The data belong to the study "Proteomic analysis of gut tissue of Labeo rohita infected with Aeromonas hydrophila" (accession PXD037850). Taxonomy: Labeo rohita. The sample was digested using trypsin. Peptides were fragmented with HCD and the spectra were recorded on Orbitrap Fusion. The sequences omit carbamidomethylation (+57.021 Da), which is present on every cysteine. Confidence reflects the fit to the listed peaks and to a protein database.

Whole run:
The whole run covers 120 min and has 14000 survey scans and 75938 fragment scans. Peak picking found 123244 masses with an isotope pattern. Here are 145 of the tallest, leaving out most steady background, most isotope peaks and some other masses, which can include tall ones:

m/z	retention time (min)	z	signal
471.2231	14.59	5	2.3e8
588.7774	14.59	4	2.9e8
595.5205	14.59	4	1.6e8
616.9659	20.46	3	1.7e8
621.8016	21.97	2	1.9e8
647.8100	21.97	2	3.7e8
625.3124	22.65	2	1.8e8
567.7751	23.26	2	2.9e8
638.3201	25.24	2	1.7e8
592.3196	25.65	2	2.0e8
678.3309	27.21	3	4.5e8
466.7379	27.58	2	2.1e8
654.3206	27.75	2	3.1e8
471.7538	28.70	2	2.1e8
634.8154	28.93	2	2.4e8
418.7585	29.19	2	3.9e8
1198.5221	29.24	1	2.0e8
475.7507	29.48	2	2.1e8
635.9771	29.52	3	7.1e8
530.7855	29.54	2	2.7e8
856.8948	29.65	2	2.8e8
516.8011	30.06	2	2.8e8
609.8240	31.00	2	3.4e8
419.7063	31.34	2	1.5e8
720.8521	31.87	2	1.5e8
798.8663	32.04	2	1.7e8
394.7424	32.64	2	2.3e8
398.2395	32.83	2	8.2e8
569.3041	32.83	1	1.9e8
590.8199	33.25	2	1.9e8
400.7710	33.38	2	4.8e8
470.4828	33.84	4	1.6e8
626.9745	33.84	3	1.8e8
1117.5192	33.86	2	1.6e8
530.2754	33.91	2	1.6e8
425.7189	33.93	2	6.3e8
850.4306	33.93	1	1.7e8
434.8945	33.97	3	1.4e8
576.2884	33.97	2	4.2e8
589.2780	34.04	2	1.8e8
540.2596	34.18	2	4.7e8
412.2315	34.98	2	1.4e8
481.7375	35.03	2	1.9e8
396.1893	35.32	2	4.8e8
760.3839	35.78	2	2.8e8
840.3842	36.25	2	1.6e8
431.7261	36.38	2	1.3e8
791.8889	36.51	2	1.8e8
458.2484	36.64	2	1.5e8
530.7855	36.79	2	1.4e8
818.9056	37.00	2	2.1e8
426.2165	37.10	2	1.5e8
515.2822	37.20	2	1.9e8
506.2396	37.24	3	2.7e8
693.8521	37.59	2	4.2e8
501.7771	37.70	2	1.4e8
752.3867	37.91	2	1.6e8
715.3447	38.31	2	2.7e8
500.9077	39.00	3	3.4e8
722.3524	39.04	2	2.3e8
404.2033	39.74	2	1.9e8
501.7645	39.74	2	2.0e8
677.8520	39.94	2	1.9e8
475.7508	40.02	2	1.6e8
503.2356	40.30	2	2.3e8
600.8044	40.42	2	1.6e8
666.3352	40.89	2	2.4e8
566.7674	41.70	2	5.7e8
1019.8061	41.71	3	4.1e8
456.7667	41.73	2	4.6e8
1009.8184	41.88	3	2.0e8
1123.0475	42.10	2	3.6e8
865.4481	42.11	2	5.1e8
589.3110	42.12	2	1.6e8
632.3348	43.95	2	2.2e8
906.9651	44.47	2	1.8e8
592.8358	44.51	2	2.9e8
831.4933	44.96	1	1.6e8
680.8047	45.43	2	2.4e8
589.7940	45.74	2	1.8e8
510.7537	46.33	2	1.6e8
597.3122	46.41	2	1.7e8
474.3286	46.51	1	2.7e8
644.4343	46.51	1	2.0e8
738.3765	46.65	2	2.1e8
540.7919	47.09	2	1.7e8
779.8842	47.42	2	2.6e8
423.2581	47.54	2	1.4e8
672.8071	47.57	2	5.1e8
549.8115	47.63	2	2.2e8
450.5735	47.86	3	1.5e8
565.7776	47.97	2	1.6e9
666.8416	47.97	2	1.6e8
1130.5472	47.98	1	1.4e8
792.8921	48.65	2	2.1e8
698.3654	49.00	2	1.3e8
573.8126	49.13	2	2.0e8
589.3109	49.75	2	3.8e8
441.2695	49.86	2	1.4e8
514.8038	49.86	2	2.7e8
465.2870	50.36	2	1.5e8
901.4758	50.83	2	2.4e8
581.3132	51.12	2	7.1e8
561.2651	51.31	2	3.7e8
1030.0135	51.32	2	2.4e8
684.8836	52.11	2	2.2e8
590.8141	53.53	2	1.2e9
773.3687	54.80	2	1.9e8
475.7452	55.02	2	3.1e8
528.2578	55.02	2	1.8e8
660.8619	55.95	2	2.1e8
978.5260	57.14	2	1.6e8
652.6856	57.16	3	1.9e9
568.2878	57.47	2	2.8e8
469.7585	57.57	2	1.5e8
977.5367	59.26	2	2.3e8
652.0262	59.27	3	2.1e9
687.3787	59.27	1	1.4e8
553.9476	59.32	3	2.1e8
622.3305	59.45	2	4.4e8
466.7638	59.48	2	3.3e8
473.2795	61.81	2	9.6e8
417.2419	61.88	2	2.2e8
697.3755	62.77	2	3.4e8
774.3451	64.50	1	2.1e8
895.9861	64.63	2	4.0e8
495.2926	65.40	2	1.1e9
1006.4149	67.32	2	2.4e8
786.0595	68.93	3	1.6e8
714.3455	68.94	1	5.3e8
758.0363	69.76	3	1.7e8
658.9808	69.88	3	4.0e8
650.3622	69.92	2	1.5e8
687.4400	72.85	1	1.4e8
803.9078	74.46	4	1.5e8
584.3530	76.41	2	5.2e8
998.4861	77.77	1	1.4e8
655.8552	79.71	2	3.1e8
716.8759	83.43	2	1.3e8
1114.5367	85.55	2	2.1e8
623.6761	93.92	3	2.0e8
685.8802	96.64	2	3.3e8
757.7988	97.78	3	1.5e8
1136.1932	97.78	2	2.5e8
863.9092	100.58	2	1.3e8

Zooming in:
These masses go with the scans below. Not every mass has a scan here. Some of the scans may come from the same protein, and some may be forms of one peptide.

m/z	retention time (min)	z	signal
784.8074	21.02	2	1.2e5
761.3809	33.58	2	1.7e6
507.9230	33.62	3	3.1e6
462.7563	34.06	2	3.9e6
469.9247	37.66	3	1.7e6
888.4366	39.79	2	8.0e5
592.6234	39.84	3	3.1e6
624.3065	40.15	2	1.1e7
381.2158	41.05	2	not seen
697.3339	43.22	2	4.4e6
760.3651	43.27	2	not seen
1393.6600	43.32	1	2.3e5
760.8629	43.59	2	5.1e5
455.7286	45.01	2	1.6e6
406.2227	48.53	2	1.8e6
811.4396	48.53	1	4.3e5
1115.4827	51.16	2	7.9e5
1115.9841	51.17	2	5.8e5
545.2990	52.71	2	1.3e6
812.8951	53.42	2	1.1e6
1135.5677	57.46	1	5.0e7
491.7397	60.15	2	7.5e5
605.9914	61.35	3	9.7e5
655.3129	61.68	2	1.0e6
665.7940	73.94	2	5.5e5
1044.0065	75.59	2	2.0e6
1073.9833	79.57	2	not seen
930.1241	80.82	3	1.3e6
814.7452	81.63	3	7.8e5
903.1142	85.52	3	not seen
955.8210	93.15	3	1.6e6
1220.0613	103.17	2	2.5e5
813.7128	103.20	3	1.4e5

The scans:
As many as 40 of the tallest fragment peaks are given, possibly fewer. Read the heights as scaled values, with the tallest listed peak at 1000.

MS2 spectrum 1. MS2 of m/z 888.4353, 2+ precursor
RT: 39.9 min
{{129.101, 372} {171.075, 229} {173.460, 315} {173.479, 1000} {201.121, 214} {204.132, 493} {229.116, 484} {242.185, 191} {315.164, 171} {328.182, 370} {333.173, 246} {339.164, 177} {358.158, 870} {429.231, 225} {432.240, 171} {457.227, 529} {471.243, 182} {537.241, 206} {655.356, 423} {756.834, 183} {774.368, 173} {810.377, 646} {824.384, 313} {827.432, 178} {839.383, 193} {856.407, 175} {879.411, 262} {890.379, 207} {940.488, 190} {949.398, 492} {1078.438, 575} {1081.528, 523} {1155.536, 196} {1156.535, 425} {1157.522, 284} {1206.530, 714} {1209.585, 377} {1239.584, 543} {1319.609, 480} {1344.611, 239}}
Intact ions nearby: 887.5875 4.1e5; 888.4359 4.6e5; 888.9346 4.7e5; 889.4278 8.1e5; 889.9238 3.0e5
Possible sequences:
* VEEVLKEGTDEDVEGK	near certain
Interpreted peaks:
129.101	y1-H2O
201.121	a2
204.132	y2
229.116	b2
242.185	internal-LK
315.164	y3-H2O
333.173	y3
358.158	b3
429.231	a4
432.240	y4
457.227	b4
471.243	internal-EEVL
774.368	y14^2
827.432	b7
879.411	precursor-H2O^2
949.398	y9
1078.438	y10
1206.530	y11
1319.609	y12
1344.611	b12

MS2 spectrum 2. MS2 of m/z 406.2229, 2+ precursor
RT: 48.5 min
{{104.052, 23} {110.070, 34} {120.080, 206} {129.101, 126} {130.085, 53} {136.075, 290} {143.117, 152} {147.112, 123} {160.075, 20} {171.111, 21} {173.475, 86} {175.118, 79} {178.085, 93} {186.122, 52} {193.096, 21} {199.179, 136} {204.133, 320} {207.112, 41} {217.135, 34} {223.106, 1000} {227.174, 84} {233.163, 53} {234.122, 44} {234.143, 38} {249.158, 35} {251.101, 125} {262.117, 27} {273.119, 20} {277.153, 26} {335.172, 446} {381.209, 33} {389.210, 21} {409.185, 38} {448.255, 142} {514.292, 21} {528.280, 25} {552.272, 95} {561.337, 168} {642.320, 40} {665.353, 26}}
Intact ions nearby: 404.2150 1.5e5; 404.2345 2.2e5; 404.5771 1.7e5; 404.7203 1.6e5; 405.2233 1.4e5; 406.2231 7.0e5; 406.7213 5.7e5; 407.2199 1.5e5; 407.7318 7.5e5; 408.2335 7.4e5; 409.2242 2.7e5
Possible sequences:
* SYLIMGK	near certain
Interpreted peaks:
104.052	immonium M
129.101	y1-H2O
130.085	y1-NH3
136.075	immonium Y
147.112	y1
186.122	y2-H2O
199.179	internal-LI-CO
204.133	y2
223.106	a2
227.174	internal-LI
249.158	internal-YL-CO
251.101	b2
277.153	internal-YL
335.172	y3
448.255	y4
561.337	y5

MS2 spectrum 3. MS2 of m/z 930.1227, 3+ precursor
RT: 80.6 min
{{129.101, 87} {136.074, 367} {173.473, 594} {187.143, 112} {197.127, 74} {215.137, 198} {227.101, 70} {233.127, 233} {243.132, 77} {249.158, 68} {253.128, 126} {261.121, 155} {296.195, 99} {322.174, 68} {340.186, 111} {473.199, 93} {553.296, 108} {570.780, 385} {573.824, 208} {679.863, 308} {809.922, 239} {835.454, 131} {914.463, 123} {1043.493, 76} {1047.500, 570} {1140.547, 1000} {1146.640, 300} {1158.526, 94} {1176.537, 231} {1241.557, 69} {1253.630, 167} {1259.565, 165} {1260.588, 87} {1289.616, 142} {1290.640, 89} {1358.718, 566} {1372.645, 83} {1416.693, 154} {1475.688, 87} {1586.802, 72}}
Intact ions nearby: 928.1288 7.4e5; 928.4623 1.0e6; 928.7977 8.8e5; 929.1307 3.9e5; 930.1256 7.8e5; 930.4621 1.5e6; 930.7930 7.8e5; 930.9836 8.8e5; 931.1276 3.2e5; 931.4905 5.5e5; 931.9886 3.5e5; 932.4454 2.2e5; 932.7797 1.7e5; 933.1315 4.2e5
Possible sequences:
* ITDENLQSETAGLYIPEYEEAFKK	very likely
Interpreted peaks:
129.101	y1-H2O
136.074	immonium Y
187.143	a2
197.127	b2-H2O
215.137	b2
322.174	internal-IPE-H2O
340.186	internal-IPE
570.780	y9^2
914.463	y7
1043.493	y8
1140.547	y9
1241.557	b12-H2O
1253.630	y10
1259.565	b12
1372.645	b13
1416.693	y11
1586.802	y13

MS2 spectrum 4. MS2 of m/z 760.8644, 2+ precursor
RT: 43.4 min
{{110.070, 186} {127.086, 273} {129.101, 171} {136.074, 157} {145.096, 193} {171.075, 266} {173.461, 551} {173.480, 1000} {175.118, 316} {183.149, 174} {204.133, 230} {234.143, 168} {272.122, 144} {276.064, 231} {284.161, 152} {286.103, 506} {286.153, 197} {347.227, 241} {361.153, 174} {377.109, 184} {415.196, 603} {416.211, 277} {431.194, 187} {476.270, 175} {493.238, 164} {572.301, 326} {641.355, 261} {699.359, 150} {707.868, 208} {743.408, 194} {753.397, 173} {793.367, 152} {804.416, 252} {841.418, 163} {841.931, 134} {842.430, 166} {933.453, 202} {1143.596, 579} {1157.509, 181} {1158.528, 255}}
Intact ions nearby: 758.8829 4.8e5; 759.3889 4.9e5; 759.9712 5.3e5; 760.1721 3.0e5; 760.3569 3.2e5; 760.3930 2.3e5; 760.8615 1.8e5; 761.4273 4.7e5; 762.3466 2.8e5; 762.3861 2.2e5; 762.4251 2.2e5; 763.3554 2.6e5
Possible sequences:
* DCTPIEYPKPDGK picked at isotope +1	near certain
Interpreted peaks:
129.101	y1-H2O
136.074	immonium Y
204.133	y2
276.064	b2
377.109	b3
416.211	y4
572.301	y10^2
641.355	y6
804.416	y7
933.453	y8
1143.596	y10

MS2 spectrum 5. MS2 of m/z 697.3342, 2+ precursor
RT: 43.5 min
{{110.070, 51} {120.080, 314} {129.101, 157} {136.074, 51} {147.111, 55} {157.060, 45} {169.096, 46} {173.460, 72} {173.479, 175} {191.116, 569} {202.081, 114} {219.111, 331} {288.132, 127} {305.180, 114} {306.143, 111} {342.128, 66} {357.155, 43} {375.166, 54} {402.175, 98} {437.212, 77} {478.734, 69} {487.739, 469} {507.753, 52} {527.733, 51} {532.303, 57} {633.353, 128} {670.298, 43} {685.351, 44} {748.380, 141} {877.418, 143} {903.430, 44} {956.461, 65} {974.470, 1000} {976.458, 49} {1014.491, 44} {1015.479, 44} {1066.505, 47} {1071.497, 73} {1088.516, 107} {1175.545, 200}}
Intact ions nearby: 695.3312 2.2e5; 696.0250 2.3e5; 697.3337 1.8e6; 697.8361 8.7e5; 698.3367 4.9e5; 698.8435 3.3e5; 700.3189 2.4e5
Possible sequences:
* AFSNPEDTNLSAK	near certain
Interpreted peaks:
120.080	immonium F
129.101	y1-H2O
147.111	y1
191.116	a2
202.081	internal-SN
219.111	b2
288.132	b3-H2O
305.180	y3
306.143	b3
342.128	internal-PED
402.175	b4-H2O
478.734	y9-H2O^2
487.739	y9^2
532.303	y5
633.353	y6
670.298	internal-PEDTNL
748.380	y7
877.418	y8
956.461	y9-H2O
974.470	y9
1088.516	y10
1175.545	y11

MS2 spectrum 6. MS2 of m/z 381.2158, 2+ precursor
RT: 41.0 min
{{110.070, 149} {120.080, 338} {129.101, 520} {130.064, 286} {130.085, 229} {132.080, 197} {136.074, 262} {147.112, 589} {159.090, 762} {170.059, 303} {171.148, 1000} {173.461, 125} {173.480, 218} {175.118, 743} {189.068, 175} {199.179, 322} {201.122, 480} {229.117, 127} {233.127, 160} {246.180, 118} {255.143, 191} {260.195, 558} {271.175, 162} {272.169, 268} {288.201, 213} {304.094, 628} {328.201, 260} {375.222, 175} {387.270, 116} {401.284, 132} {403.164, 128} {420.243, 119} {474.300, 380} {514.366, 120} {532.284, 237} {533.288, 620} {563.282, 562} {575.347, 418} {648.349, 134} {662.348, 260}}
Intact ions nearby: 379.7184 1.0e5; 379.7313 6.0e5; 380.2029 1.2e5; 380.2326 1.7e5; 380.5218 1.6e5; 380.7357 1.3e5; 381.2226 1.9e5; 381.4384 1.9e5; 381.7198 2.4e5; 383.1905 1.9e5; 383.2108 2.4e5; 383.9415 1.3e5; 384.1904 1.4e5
Possible sequences:
* VVGMDLK	near certain
Interpreted peaks:
129.101	y1-H2O
130.085	y1-NH3
147.112	y1
171.148	a2
260.195	y2
304.094	internal-GMD
375.222	y3
403.164	internal-VGMD
563.282	y5
662.348	y6

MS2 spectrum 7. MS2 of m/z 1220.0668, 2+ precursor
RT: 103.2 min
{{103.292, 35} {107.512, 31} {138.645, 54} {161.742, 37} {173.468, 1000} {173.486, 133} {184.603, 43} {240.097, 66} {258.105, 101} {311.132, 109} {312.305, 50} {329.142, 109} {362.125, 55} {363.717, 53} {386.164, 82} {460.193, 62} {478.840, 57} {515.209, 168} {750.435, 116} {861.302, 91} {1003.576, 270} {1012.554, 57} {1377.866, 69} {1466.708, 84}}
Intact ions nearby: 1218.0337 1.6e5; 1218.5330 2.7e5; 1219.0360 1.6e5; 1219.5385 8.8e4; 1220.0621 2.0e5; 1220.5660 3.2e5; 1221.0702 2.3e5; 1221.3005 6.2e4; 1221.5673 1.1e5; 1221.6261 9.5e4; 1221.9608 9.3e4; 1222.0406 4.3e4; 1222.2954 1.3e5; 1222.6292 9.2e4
Possible sequences:
* (ac)-AGSAGEWCLMESDPGVFTELIK	very likely
Interpreted peaks:
240.097	b3-H2O
258.105	b3
311.132	b4-H2O
329.142	b4
386.164	b5
515.209	b6
750.435	y6
1003.576	y9

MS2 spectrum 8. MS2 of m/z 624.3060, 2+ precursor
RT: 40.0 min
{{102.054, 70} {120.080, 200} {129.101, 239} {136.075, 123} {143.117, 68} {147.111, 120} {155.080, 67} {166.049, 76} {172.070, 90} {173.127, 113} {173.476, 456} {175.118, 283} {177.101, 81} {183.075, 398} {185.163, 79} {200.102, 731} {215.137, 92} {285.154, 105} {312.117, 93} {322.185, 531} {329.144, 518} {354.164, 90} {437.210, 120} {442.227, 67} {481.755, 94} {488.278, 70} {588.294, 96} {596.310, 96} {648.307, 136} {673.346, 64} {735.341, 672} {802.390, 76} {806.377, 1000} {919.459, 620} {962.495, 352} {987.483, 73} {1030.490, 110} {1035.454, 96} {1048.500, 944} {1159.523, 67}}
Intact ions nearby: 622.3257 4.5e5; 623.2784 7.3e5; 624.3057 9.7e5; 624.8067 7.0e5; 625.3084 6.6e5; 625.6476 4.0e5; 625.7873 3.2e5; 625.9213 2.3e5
Possible sequences:
* AQELASCEALR	near certain
Interpreted peaks:
102.054	immonium E
175.118	y1
183.075	b2-NH3
200.102	b2
312.117	b3-NH3
329.144	b3
442.227	b4
488.278	y4
648.307	y5
735.341	y6
806.377	y7
919.459	y8
1030.490	y9-H2O
1048.500	y9
1159.523	y10-NH3

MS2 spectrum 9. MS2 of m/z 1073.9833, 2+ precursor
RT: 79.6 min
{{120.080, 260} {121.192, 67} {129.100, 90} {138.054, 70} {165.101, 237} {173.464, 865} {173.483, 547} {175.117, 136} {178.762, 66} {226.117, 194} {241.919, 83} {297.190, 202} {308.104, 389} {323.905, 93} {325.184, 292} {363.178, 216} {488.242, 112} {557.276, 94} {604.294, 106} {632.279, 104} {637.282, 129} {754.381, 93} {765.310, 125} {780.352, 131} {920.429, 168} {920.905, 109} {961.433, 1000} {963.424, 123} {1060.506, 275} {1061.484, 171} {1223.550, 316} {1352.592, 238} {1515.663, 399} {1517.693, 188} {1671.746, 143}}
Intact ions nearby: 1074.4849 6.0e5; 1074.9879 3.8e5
Possible sequences:
* FCPAGVYEYVPVETGDGMR	near certain
Interpreted peaks:
120.080	immonium F
175.117	y1
226.117	internal-PAG
308.104	b2
325.184	internal-PAGV
363.178	y3
488.242	internal-PAGVY
632.279	b6
765.310	y7
920.429	y17^2
961.433	y9
1060.506	y10
1223.550	y11
1352.592	y12
1515.663	y13
1671.746	y15

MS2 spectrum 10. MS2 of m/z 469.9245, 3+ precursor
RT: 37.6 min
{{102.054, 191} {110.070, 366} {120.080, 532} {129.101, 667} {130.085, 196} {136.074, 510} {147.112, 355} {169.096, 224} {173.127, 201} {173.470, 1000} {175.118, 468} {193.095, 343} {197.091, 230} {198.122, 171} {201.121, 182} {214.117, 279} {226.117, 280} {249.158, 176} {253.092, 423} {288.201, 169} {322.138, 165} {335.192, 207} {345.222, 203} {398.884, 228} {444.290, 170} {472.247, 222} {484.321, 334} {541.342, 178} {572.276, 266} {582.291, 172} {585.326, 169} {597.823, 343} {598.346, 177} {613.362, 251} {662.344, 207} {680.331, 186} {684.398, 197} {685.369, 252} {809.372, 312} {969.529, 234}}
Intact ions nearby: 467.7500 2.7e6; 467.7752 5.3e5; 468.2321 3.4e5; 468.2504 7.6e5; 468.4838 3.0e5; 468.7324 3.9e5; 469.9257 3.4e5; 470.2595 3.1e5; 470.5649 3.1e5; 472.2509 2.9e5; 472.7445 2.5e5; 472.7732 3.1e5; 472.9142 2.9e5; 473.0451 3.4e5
Possible sequences:
* VNPQDGIVLHSTK	near certain
Interpreted peaks:
110.070	immonium H
129.101	y1-H2O
130.085	y1-NH3
147.112	y1
197.091	b2-NH3
214.117	b2
335.192	y3
398.884	y11^3
472.247	y4
585.326	y5
597.823	y11^2
684.398	y6
969.529	y9

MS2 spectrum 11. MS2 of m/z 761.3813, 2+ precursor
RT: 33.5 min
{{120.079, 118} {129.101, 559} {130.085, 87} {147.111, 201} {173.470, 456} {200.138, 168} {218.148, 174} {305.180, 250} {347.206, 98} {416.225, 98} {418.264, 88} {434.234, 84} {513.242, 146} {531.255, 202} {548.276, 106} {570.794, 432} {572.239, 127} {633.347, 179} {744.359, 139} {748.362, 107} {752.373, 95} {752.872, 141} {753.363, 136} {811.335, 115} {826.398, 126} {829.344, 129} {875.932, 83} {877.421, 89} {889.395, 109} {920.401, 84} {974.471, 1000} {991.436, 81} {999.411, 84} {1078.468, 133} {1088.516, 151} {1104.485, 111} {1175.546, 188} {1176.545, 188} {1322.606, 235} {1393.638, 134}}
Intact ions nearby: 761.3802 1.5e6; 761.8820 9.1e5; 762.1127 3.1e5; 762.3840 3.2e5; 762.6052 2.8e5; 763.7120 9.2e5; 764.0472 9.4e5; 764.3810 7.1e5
Compared with scan 5, this peptide measures about 128.09 Da heavier. The peaks in common include that scan's y1, y3, y6, y8, y9, y10 and y11. Moved by the same mass: that scan's b2 to 347.206 (b3 here), b3 to 434.234 (b4 here).
Possible sequences:
* KAFSNPEDTNLSAK	near certain
Interpreted peaks:
120.079	immonium F
129.101	y1-H2O
130.085	y1-NH3
147.111	y1
200.138	b2
218.148	y2
305.180	y3
347.206	b3
416.225	b4-H2O
418.264	y4
434.234	b4
531.255	b5-NH3
548.276	b5
633.347	y6
752.373	precursor-H2O^2
752.872	precursor-NH3^2
877.421	y8
889.395	b8
974.471	y9
1088.516	y10
1104.485	b10
1175.546	y11
1176.545	y11 iso1
1322.606	y12
1393.638	y13

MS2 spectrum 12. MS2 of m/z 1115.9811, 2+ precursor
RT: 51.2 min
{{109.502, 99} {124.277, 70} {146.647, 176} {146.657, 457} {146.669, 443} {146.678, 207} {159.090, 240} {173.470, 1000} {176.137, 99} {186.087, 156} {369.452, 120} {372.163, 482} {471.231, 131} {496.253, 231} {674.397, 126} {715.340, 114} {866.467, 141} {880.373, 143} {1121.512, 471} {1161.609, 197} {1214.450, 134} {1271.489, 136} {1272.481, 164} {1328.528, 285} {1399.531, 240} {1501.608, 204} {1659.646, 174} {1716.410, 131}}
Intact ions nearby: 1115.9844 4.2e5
Possible sequences:
* GQWVTGTTAGGCSNNQDSFSR picked at isotope +1	likely
* GQWVTGTTAGGCSNN(deam)QDSFSR	long shot
* GQWVTGTTAGGCSN(deam)NQDSFSR	long shot
The extra dalton could be deamidation or an isotope peak.
Interpreted peaks (best match):
159.090	immonium W
186.087	b2
372.163	b3
471.231	b4
496.253	y4
880.373	y17^2
1271.489	y11
1328.528	y12

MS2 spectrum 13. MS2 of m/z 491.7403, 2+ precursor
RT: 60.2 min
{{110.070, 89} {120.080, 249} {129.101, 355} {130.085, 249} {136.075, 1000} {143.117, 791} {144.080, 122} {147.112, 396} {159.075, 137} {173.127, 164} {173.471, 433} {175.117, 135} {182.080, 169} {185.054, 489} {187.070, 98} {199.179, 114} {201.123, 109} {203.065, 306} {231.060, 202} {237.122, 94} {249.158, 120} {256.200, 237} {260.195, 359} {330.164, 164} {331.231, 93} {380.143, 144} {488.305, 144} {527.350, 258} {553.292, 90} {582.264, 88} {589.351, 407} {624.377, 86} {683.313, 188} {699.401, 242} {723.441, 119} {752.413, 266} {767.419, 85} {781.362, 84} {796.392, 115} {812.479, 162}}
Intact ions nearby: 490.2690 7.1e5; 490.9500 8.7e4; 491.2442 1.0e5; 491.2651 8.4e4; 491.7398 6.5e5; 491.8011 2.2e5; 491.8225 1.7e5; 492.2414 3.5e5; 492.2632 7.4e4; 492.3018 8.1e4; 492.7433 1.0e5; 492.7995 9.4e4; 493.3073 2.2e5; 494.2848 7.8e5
Possible sequences:
* DDYTDIIK	near certain
Interpreted peaks:
129.101	y1-H2O
130.085	y1-NH3
136.075	immonium Y
147.112	y1
203.065	a2
231.060	b2
260.195	y2
330.164	internal-TDI
380.143	internal-DYT
488.305	y4
589.351	y5
752.413	y6

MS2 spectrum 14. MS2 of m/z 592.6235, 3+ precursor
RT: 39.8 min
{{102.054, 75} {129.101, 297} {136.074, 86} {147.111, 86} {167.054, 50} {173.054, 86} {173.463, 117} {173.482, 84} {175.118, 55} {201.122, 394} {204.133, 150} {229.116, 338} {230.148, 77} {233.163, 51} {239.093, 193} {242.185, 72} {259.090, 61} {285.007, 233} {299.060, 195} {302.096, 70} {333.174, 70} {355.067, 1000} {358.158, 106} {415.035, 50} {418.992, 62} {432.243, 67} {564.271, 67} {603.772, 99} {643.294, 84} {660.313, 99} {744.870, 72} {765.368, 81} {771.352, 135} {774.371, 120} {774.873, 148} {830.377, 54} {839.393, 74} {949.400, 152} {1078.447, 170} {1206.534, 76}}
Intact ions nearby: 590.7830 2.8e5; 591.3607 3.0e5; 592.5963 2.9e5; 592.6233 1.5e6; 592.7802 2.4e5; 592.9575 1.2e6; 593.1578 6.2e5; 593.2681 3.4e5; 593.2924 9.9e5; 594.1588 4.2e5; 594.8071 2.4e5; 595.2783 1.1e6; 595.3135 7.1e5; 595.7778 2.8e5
Same neutral mass as scan 1, in a different charge state and at about the same time. The peaks in common include scan 1's b3, y2, y3, y4, y9, y10, y11 and y14^2.
Possible sequences:
* VEEVLKEGTDEDVEGK	near certain
Interpreted peaks:
102.054	immonium E
129.101	y1-H2O
147.111	y1
201.122	a2
204.133	y2
229.116	b2
333.174	y3
358.158	b3
432.243	y4
603.772	y11^2
660.313	y12^2
765.368	y14-H2O^2
774.371	y14^2
774.873	y14^2 iso1
830.377	y15-NH3^2
949.400	y9
1078.447	y10
1206.534	y11

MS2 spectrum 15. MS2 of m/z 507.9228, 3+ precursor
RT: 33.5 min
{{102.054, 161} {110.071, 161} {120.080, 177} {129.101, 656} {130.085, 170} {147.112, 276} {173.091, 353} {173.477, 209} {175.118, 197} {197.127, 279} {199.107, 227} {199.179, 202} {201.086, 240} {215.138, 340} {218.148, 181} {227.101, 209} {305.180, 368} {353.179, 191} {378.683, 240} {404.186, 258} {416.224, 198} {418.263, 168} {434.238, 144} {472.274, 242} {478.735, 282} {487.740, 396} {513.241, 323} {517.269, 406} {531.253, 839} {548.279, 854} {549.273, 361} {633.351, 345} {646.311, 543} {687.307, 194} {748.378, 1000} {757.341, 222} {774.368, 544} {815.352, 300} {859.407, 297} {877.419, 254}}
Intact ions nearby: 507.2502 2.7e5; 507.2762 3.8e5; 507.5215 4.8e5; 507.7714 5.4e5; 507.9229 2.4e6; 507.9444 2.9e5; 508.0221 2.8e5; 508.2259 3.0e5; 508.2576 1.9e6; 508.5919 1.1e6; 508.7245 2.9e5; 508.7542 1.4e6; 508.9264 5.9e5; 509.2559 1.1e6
Same neutral mass as scan 11, at another charge and at about the same time. Recurring here: that scan's b4, b5, y1, y2, y3, y4, y6 and y8.
Possible sequences:
* KAFSNPEDTNLSAK	near certain
Interpreted peaks:
102.054	immonium E
120.080	immonium F
129.101	y1-H2O
130.085	y1-NH3
147.112	y1
199.107	internal-PE-CO
218.148	y2
227.101	internal-PE
305.180	y3
378.683	b7-H2O^2
416.224	b4-H2O
418.263	y4
434.238	b4
478.735	y9-H2O^2
487.740	y9^2
531.253	b5-NH3
548.279	b5
633.351	y6
748.378	y7
757.341	b7-NH3
774.368	b7
859.407	y8-H2O
877.419	y8

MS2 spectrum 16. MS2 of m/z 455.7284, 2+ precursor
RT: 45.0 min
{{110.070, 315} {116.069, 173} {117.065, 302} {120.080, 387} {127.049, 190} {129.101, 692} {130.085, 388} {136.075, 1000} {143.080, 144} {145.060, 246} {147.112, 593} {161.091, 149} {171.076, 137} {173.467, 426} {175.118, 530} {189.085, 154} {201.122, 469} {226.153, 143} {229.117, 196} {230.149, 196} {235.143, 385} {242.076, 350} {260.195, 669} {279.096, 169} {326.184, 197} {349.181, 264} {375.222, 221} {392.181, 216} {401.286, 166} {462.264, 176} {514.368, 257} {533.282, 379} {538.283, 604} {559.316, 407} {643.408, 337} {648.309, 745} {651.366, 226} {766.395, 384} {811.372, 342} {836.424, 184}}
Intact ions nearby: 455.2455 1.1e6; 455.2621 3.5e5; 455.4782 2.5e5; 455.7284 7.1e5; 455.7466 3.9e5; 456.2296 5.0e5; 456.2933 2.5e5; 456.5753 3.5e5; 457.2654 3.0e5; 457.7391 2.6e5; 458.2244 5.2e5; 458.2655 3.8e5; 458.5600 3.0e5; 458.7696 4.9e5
Possible sequences:
* GSDIYDLK	near certain
Interpreted peaks:
117.065	a2
127.049	b2-H2O
129.101	y1-H2O
130.085	y1-NH3
136.075	immonium Y
145.060	b2
147.112	y1
242.076	b3-H2O
260.195	y2
326.184	y5^2
375.222	y3
392.181	internal-DIY
538.283	y4
651.366	y5
766.395	y6

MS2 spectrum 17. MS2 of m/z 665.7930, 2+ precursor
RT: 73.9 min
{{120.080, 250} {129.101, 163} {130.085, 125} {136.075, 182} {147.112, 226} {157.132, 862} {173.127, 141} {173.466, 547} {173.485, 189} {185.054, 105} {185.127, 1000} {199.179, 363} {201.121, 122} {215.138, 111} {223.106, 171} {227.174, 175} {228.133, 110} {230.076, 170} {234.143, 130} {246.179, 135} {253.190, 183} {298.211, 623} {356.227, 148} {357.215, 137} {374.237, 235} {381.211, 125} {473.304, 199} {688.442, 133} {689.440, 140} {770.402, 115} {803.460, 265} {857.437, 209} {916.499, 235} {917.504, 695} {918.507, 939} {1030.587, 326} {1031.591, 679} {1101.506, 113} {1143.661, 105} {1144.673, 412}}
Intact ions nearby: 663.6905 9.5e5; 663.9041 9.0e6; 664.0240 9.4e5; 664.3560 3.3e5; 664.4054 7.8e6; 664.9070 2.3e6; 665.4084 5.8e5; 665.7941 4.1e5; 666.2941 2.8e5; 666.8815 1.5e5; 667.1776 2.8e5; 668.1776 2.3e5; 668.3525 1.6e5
Possible sequences:
* DNDESFELFSK	very likely
Interpreted peaks:
120.080	immonium F
129.101	y1-H2O
130.085	y1-NH3
147.112	y1
230.076	b2
234.143	y2
381.211	y3
770.402	y6
857.437	y7
1101.506	y9

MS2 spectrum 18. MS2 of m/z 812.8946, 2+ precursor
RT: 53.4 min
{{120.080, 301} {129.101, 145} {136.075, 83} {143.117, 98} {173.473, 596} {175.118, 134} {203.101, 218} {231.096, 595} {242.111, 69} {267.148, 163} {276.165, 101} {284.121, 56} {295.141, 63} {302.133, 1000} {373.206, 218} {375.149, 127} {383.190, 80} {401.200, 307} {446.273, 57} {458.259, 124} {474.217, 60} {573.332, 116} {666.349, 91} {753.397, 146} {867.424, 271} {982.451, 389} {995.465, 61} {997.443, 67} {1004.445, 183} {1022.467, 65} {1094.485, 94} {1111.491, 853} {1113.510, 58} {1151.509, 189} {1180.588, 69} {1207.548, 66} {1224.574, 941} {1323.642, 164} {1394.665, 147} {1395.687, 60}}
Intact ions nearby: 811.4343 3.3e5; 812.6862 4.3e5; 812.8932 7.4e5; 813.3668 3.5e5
Possible sequences:
* TEAVIEDNSGYGITR	near certain
Interpreted peaks:
136.075	immonium Y
175.118	y1
203.101	a2
231.096	b2
276.165	y2
284.121	b3-H2O
302.133	b3
373.206	a4
383.190	b4-H2O
401.200	b4
446.273	y4
666.349	y6
867.424	y8
982.451	y9
1111.491	y10
1207.548	y11-NH3
1224.574	y11
1323.642	y12

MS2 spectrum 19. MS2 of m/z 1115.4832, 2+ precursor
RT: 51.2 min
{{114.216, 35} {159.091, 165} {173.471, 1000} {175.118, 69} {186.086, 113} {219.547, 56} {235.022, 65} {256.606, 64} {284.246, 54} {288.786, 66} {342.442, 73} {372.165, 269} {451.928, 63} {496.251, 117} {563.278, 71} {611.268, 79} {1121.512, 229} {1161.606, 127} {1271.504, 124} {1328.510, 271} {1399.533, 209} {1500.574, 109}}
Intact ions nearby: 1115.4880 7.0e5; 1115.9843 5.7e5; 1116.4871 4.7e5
Possible sequences:
* GQWVTGTTAGGCSNNQDSFSR	very likely
Interpreted peaks:
159.091	immonium W
175.118	y1
186.086	b2
372.165	b3
496.251	y4
611.268	y5
1271.504	y11
1328.510	y12
1399.533	y13

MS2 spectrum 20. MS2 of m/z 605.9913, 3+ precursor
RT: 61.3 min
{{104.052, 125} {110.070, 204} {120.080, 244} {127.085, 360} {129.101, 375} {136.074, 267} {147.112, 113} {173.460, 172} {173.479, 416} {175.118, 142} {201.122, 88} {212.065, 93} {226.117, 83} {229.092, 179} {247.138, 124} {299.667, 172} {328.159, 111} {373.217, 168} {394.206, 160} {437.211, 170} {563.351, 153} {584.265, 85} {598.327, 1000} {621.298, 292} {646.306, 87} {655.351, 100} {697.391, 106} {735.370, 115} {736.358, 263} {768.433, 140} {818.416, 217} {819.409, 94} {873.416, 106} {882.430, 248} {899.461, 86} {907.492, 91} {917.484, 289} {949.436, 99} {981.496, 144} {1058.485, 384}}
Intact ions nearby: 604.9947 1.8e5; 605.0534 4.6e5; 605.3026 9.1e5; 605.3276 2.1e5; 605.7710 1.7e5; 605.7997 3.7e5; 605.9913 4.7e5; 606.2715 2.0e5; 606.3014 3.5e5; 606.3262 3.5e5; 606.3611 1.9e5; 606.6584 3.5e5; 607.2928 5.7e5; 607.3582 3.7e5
Possible sequences:
* FVHTVAYVMAVPQPTR	near certain
Interpreted peaks:
104.052	immonium M
110.070	immonium H
120.080	immonium F
136.074	immonium Y
175.118	y1
201.122	internal-TV
226.117	internal-PQ
247.138	b2
299.667	y5^2
373.217	y3
598.327	y5
655.351	b6
697.391	y6
768.433	y7
818.416	b7
899.461	y8
917.484	b8
Likely interfering peptide: NNVFNLETMK, charge 2, m/z 605.30; its peaks: y1 147.112, b2 229.092, b3 328.159, y6 735.370, y7 882.430, y8 981.496

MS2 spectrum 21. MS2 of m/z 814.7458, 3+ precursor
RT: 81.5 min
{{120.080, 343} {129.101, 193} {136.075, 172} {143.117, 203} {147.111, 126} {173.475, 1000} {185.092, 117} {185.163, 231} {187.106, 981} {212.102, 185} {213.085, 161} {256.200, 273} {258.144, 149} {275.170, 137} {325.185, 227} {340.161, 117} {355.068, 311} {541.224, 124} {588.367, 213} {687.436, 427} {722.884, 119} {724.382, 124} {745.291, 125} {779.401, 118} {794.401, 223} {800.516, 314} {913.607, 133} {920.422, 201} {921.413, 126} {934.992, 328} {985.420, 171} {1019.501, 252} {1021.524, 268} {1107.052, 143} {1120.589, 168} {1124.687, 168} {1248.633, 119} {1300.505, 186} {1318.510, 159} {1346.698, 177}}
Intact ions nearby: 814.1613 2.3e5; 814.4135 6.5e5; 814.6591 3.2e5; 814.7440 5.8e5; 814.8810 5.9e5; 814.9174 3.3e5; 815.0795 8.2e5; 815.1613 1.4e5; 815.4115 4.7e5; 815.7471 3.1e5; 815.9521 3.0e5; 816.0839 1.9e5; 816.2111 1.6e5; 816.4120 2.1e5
Possible sequences:
* ETVEDPRDESCPNLLVSLIQK	very likely
Interpreted peaks:
129.101	y1-H2O
147.111	y1
213.085	b2-H2O
258.144	y2-NH3
275.170	y2
325.185	internal-PNL
588.367	y5
687.436	y6
745.291	internal-PRDESC
800.516	y7
913.607	y8
934.992	y16^2
1124.687	y10
1300.505	b11-H2O
1318.510	b11

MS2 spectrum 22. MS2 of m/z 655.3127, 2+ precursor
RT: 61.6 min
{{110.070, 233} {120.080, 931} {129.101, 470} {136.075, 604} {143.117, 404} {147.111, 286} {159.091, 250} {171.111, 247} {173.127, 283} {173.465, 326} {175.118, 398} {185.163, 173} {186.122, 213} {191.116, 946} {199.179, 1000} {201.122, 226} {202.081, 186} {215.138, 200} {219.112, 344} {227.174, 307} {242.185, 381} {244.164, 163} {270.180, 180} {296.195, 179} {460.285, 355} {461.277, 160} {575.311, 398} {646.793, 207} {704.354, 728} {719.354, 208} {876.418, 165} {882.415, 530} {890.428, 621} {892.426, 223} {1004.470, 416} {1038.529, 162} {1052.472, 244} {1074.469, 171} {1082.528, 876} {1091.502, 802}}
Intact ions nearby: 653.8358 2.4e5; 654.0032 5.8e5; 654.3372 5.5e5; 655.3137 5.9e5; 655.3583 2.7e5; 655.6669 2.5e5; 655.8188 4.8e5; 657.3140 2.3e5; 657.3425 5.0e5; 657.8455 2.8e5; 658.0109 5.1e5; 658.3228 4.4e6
Possible sequences:
* AFSNWEDTAIR	near certain
Interpreted peaks:
120.080	immonium F
159.091	immonium W
175.118	y1
191.116	a2
202.081	internal-SN
219.112	b2
460.285	y4
575.311	y5
646.793	precursor-NH3^2
704.354	y6
890.428	y7
1004.470	y8
1074.469	y9-NH3
1091.502	y9

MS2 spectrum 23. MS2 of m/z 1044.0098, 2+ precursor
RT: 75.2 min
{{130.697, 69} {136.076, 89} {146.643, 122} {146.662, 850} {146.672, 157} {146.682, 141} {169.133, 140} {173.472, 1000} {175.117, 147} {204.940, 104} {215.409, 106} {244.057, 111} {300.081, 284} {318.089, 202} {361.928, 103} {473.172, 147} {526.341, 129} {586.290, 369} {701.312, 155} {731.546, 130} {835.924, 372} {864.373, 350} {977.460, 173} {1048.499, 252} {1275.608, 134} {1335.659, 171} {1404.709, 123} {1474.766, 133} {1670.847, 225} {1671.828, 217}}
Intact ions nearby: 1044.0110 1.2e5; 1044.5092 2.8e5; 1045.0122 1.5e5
Possible sequences:
* DDSVPVAQNLAIYDGPEQR	near certain
Interpreted peaks:
136.076	immonium Y
175.117	y1
300.081	b3-H2O
318.089	b3
586.290	y5
701.312	y6
835.924	y15^2
864.373	y7
977.460	y8
1048.499	y9
1275.608	y11
1670.847	y15

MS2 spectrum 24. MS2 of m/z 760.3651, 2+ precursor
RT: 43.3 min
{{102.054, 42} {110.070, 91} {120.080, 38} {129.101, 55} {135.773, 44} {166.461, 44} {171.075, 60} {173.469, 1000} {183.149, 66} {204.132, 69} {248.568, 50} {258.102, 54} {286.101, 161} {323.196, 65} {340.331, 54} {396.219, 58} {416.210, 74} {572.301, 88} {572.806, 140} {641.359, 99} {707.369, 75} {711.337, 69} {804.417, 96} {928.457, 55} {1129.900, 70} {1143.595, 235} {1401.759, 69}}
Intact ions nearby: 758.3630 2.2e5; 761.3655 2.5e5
Possible sequences:
* DCTPIEYPKPDGK	very likely
Interpreted peaks:
102.054	immonium E
129.101	y1-H2O
204.132	y2
416.210	y4
572.301	y10^2
641.359	y6
804.417	y7
1143.595	y10

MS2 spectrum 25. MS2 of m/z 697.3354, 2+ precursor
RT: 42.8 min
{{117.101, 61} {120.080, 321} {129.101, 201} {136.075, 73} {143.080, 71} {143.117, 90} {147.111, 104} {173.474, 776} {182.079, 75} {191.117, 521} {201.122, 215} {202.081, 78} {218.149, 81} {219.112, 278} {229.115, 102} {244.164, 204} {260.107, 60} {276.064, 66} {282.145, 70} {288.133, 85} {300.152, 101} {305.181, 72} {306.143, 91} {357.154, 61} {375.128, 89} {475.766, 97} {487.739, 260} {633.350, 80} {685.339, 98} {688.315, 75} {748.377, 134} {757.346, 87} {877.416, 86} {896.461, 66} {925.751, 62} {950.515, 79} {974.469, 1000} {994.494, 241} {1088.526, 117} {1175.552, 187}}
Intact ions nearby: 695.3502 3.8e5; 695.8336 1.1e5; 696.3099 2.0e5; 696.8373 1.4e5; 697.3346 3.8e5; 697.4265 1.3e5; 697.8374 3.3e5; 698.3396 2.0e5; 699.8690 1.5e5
The same precursor as scan 5. Shared peaks include scan 5's y3, y6, y7, y8, y9, y9^2, y10 and y11.
Possible sequences:
* AFSNPEDTNLSAK	near certain
Interpreted peaks:
120.080	immonium F
129.101	y1-H2O
147.111	y1
191.117	a2
201.122	y2-NH3
202.081	internal-SN
218.149	y2
219.112	b2
288.133	b3-H2O
305.181	y3
306.143	b3
487.739	y9^2
633.350	y6
688.315	precursor-H2O^2
748.377	y7
877.416	y8
974.469	y9
1088.526	y10
1175.552	y11

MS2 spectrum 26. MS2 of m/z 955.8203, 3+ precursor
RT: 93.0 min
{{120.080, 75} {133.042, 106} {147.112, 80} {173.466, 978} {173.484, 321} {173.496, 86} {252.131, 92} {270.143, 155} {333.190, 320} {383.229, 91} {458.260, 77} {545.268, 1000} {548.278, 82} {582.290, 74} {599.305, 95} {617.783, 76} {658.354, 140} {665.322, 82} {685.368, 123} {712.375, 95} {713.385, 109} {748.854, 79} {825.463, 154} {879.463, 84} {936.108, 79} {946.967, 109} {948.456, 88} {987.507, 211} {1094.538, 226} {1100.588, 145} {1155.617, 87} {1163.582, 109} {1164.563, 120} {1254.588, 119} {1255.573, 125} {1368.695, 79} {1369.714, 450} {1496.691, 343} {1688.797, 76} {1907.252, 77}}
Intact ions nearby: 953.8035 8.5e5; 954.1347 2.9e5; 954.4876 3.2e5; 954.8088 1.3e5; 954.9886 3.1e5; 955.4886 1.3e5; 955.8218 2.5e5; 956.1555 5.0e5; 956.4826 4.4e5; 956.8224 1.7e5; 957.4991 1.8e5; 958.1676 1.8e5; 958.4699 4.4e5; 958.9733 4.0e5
Possible sequences:
* ASQIGAHTLSGACLEPTALSELIPDWK	very likely
Interpreted peaks:
133.042	immonium C(cam)
147.112	y1
252.131	internal-PTA-H2O
270.143	internal-PTA
333.190	y2
383.229	internal-PTAL
545.268	y4
658.354	y5
665.322	b7
685.368	y12^2
748.854	b15^2
879.463	b9
987.507	y8
1094.538	b12
1100.588	y9
1254.588	b13
1369.714	y12
1496.691	b15

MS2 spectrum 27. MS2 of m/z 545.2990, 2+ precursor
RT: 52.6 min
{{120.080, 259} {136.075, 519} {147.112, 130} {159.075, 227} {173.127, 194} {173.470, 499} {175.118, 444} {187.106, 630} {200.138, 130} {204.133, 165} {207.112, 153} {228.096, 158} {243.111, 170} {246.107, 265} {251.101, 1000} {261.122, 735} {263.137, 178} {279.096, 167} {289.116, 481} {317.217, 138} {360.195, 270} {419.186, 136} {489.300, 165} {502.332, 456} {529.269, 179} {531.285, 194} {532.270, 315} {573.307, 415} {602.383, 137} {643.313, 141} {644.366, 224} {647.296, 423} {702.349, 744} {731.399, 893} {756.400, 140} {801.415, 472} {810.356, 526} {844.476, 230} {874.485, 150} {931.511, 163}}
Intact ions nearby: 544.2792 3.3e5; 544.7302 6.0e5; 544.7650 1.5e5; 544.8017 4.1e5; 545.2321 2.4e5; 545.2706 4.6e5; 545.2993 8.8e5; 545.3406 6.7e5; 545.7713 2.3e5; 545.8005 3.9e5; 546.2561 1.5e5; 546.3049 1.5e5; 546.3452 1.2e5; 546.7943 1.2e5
Possible sequences:
* TGSLSLNELR	near certain
Interpreted peaks:
159.075	b2
175.118	y1
228.096	b3-H2O
246.107	b3
531.285	y4
644.366	y5
731.399	y6
844.476	y7
931.511	y8
Likely interfering peptide: DYYDIEDR, charge 2, m/z 544.73; its peaks: b2 279.096, y3 419.186, y4 532.270, y5 647.296, y6 810.356

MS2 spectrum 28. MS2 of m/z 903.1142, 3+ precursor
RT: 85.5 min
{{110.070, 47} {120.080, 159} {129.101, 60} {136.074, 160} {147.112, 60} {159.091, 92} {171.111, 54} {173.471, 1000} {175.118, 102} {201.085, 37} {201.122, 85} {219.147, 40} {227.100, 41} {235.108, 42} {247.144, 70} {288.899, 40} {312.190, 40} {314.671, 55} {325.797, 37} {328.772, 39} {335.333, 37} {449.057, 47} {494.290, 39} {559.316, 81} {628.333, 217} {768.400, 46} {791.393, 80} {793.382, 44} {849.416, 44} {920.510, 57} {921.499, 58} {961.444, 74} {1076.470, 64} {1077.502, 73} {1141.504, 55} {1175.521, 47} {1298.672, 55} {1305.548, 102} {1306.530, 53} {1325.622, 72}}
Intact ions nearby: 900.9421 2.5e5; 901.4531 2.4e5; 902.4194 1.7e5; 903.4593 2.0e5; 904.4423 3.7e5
Possible sequences:
* TPLSSALHLPVWVDNDGNCAALAER picked at isotope +1	likely
* TPLSSALHLPVWVDN(deam)DGNCAALAER	long shot
The extra dalton could be deamidation or an isotope peak.
Interpreted peaks (best match):
110.070	immonium H
159.091	immonium W
171.111	a2
175.118	y1
312.190	b3
559.316	y5
920.510	b9
961.444	y9
1076.470	y10
1305.548	y12

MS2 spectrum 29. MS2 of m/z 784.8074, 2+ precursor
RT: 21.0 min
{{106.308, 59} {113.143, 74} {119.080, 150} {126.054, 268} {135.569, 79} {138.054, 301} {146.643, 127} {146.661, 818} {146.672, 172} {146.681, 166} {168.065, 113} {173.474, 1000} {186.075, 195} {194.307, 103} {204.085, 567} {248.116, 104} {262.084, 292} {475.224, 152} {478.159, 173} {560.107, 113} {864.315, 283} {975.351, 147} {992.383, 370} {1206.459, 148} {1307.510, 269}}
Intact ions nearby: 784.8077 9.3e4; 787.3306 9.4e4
Possible sequences: unknown

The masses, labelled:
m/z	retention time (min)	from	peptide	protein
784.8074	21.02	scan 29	unknown	-
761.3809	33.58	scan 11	KAFSNPEDTNLSAK	Microsomal glutathione S-transferase 1 (A0ABQ8MSW5)
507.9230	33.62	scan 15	KAFSNPEDTNLSAK	Microsomal glutathione S-transferase 1 (A0ABQ8MSW5)
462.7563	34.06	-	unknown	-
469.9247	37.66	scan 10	VNPQDGIVLHSTK	Bifunctional UDP-N-acetylglucosamine 2-epimerase/N-acetylmannosamine kinase (A0A498MC65)
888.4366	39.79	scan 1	VEEVLKEGTDEDVEGK	Complement C3-like protein (A0A498N260)
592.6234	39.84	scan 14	VEEVLKEGTDEDVEGK	Complement C3-like protein (A0A498N260)
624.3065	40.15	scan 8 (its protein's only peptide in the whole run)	AQELASCEALR	WD repeat-containing protein 18 (A0A498NJJ6) (rests on one peptide)
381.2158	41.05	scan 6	VVGMDLK	Complement C3-like protein (A0A498N260)
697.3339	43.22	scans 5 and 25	AFSNPEDTNLSAK	Microsomal glutathione S-transferase 1 (A0ABQ8MSW5)
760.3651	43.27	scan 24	DCTPIEYPKPDGK	Electron transfer flavoprotein-ubiquinone oxidoreductase (A0A498LWE7)
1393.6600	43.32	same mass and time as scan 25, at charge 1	AFSNPEDTNLSAK	Microsomal glutathione S-transferase 1 (A0ABQ8MSW5)
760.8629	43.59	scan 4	DCTPIEYPKPDGK picked at isotope +1	Electron transfer flavoprotein-ubiquinone oxidoreductase (A0A498LWE7)
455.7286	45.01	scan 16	GSDIYDLK	Complement C3-like protein (A0A498N260)
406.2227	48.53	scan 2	SYLIMGK	Complement C3-like protein (A0A498N260)
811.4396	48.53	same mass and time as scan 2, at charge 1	SYLIMGK	Complement C3-like protein (A0A498N260)
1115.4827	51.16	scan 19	GQWVTGTTAGGCSNNQDSFSR	Calpain-1 catalytic subunit-like protein (A0A498MIG2)
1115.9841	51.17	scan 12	GQWVTGTTAGGCSNNQDSFSR picked at isotope +1 (uncertain)	Calpain-1 catalytic subunit-like protein (A0A498MIG2)
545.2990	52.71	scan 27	TGSLSLNELR	Calpain-1 catalytic subunit-like protein (A0A498MIG2)
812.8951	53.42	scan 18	TEAVIEDNSGYGITR	Calpain-1 catalytic subunit-like protein (A0A498MIG2)
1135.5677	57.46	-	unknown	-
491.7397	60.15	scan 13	DDYTDIIK	Bifunctional UDP-N-acetylglucosamine 2-epimerase/N-acetylmannosamine kinase (A0A498MC65)
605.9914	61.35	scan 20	FVHTVAYVMAVPQPTR	Microsomal glutathione S-transferase 1 (A0ABQ8MSW5)
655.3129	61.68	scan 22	AFSNWEDTAIR	Microsomal glutathione S-transferase 1 (A0ABQ8MSW5)
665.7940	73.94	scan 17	DNDESFELFSK	Calpain-1 catalytic subunit-like protein (A0A498MIG2)
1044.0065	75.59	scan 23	DDSVPVAQNLAIYDGPEQR	Electron transfer flavoprotein-ubiquinone oxidoreductase (A0A498LWE7)
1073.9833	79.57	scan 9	FCPAGVYEYVPVETGDGMR	Electron transfer flavoprotein-ubiquinone oxidoreductase (A0A498LWE7)
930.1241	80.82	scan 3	ITDENLQSETAGLYIPEYEEAFKK	Electron transfer flavoprotein-ubiquinone oxidoreductase (A0A498LWE7)
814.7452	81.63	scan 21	ETVEDPRDESCPNLLVSLIQK	Calpain-1 catalytic subunit-like protein (A0A498MIG2)
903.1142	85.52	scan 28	TPLSSALHLPVWVDNDGNCAALAER picked at isotope +1 (uncertain)	Bifunctional UDP-N-acetylglucosamine 2-epimerase/N-acetylmannosamine kinase (A0A498MC65)
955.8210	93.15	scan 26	ASQIGAHTLSGACLEPTALSELIPDWK	Electron transfer flavoprotein-ubiquinone oxidoreductase (A0A498LWE7)
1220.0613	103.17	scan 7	(ac)-AGSAGEWCLMESDPGVFTELIK	Ubiquitin carboxyl-terminal hydrolase (A0ABQ8LJE1)
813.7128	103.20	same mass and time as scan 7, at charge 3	(ac)-AGSAGEWCLMESDPGVFTELIK	Ubiquitin carboxyl-terminal hydrolase (A0ABQ8LJE1)

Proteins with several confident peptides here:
- Scans 1, 2, 6, 14 and 16: 4 peptides of Complement C3-like protein (ROHU_021249, A0A498N260). These scans cover residues 1452-1458, 1460-1483 and 1504-1510 of its 1566 residues.
- Scans 3, 4, 9, 23, 24 and 26: 5 peptides of Electron transfer flavoprotein-ubiquinone oxidoreductase (ROHU_029510, A0A498LWE7). These scans cover residues 186-212, 375-398, 458-470 and 498-535 of its 574 residues.
- Scans 5, 11, 15, 20, 22 and 25: 4 peptides of Microsomal glutathione S-transferase 1 (H4Q32_021756, A0ABQ8MSW5). These scans cover residues 40-50, 176-189 and 250-265 of its 290 residues.
- Scans 10, 13 and 28: 3 peptides of Bifunctional UDP-N-acetylglucosamine 2-epimerase/N-acetylmannosamine kinase (ROHU_026138, A0A498MC65). These scans cover residues 198-205, 481-493 and 505-529 of its 725 residues.
- Scans 12, 17, 18, 19, 21 and 27: 5 peptides of Calpain-1 catalytic subunit-like protein (ROHU_007685, A0A498MIG2). These scans cover residues 360-380, 390-410, 498-512, 585-594 and 1082-1092 of its 1170 residues.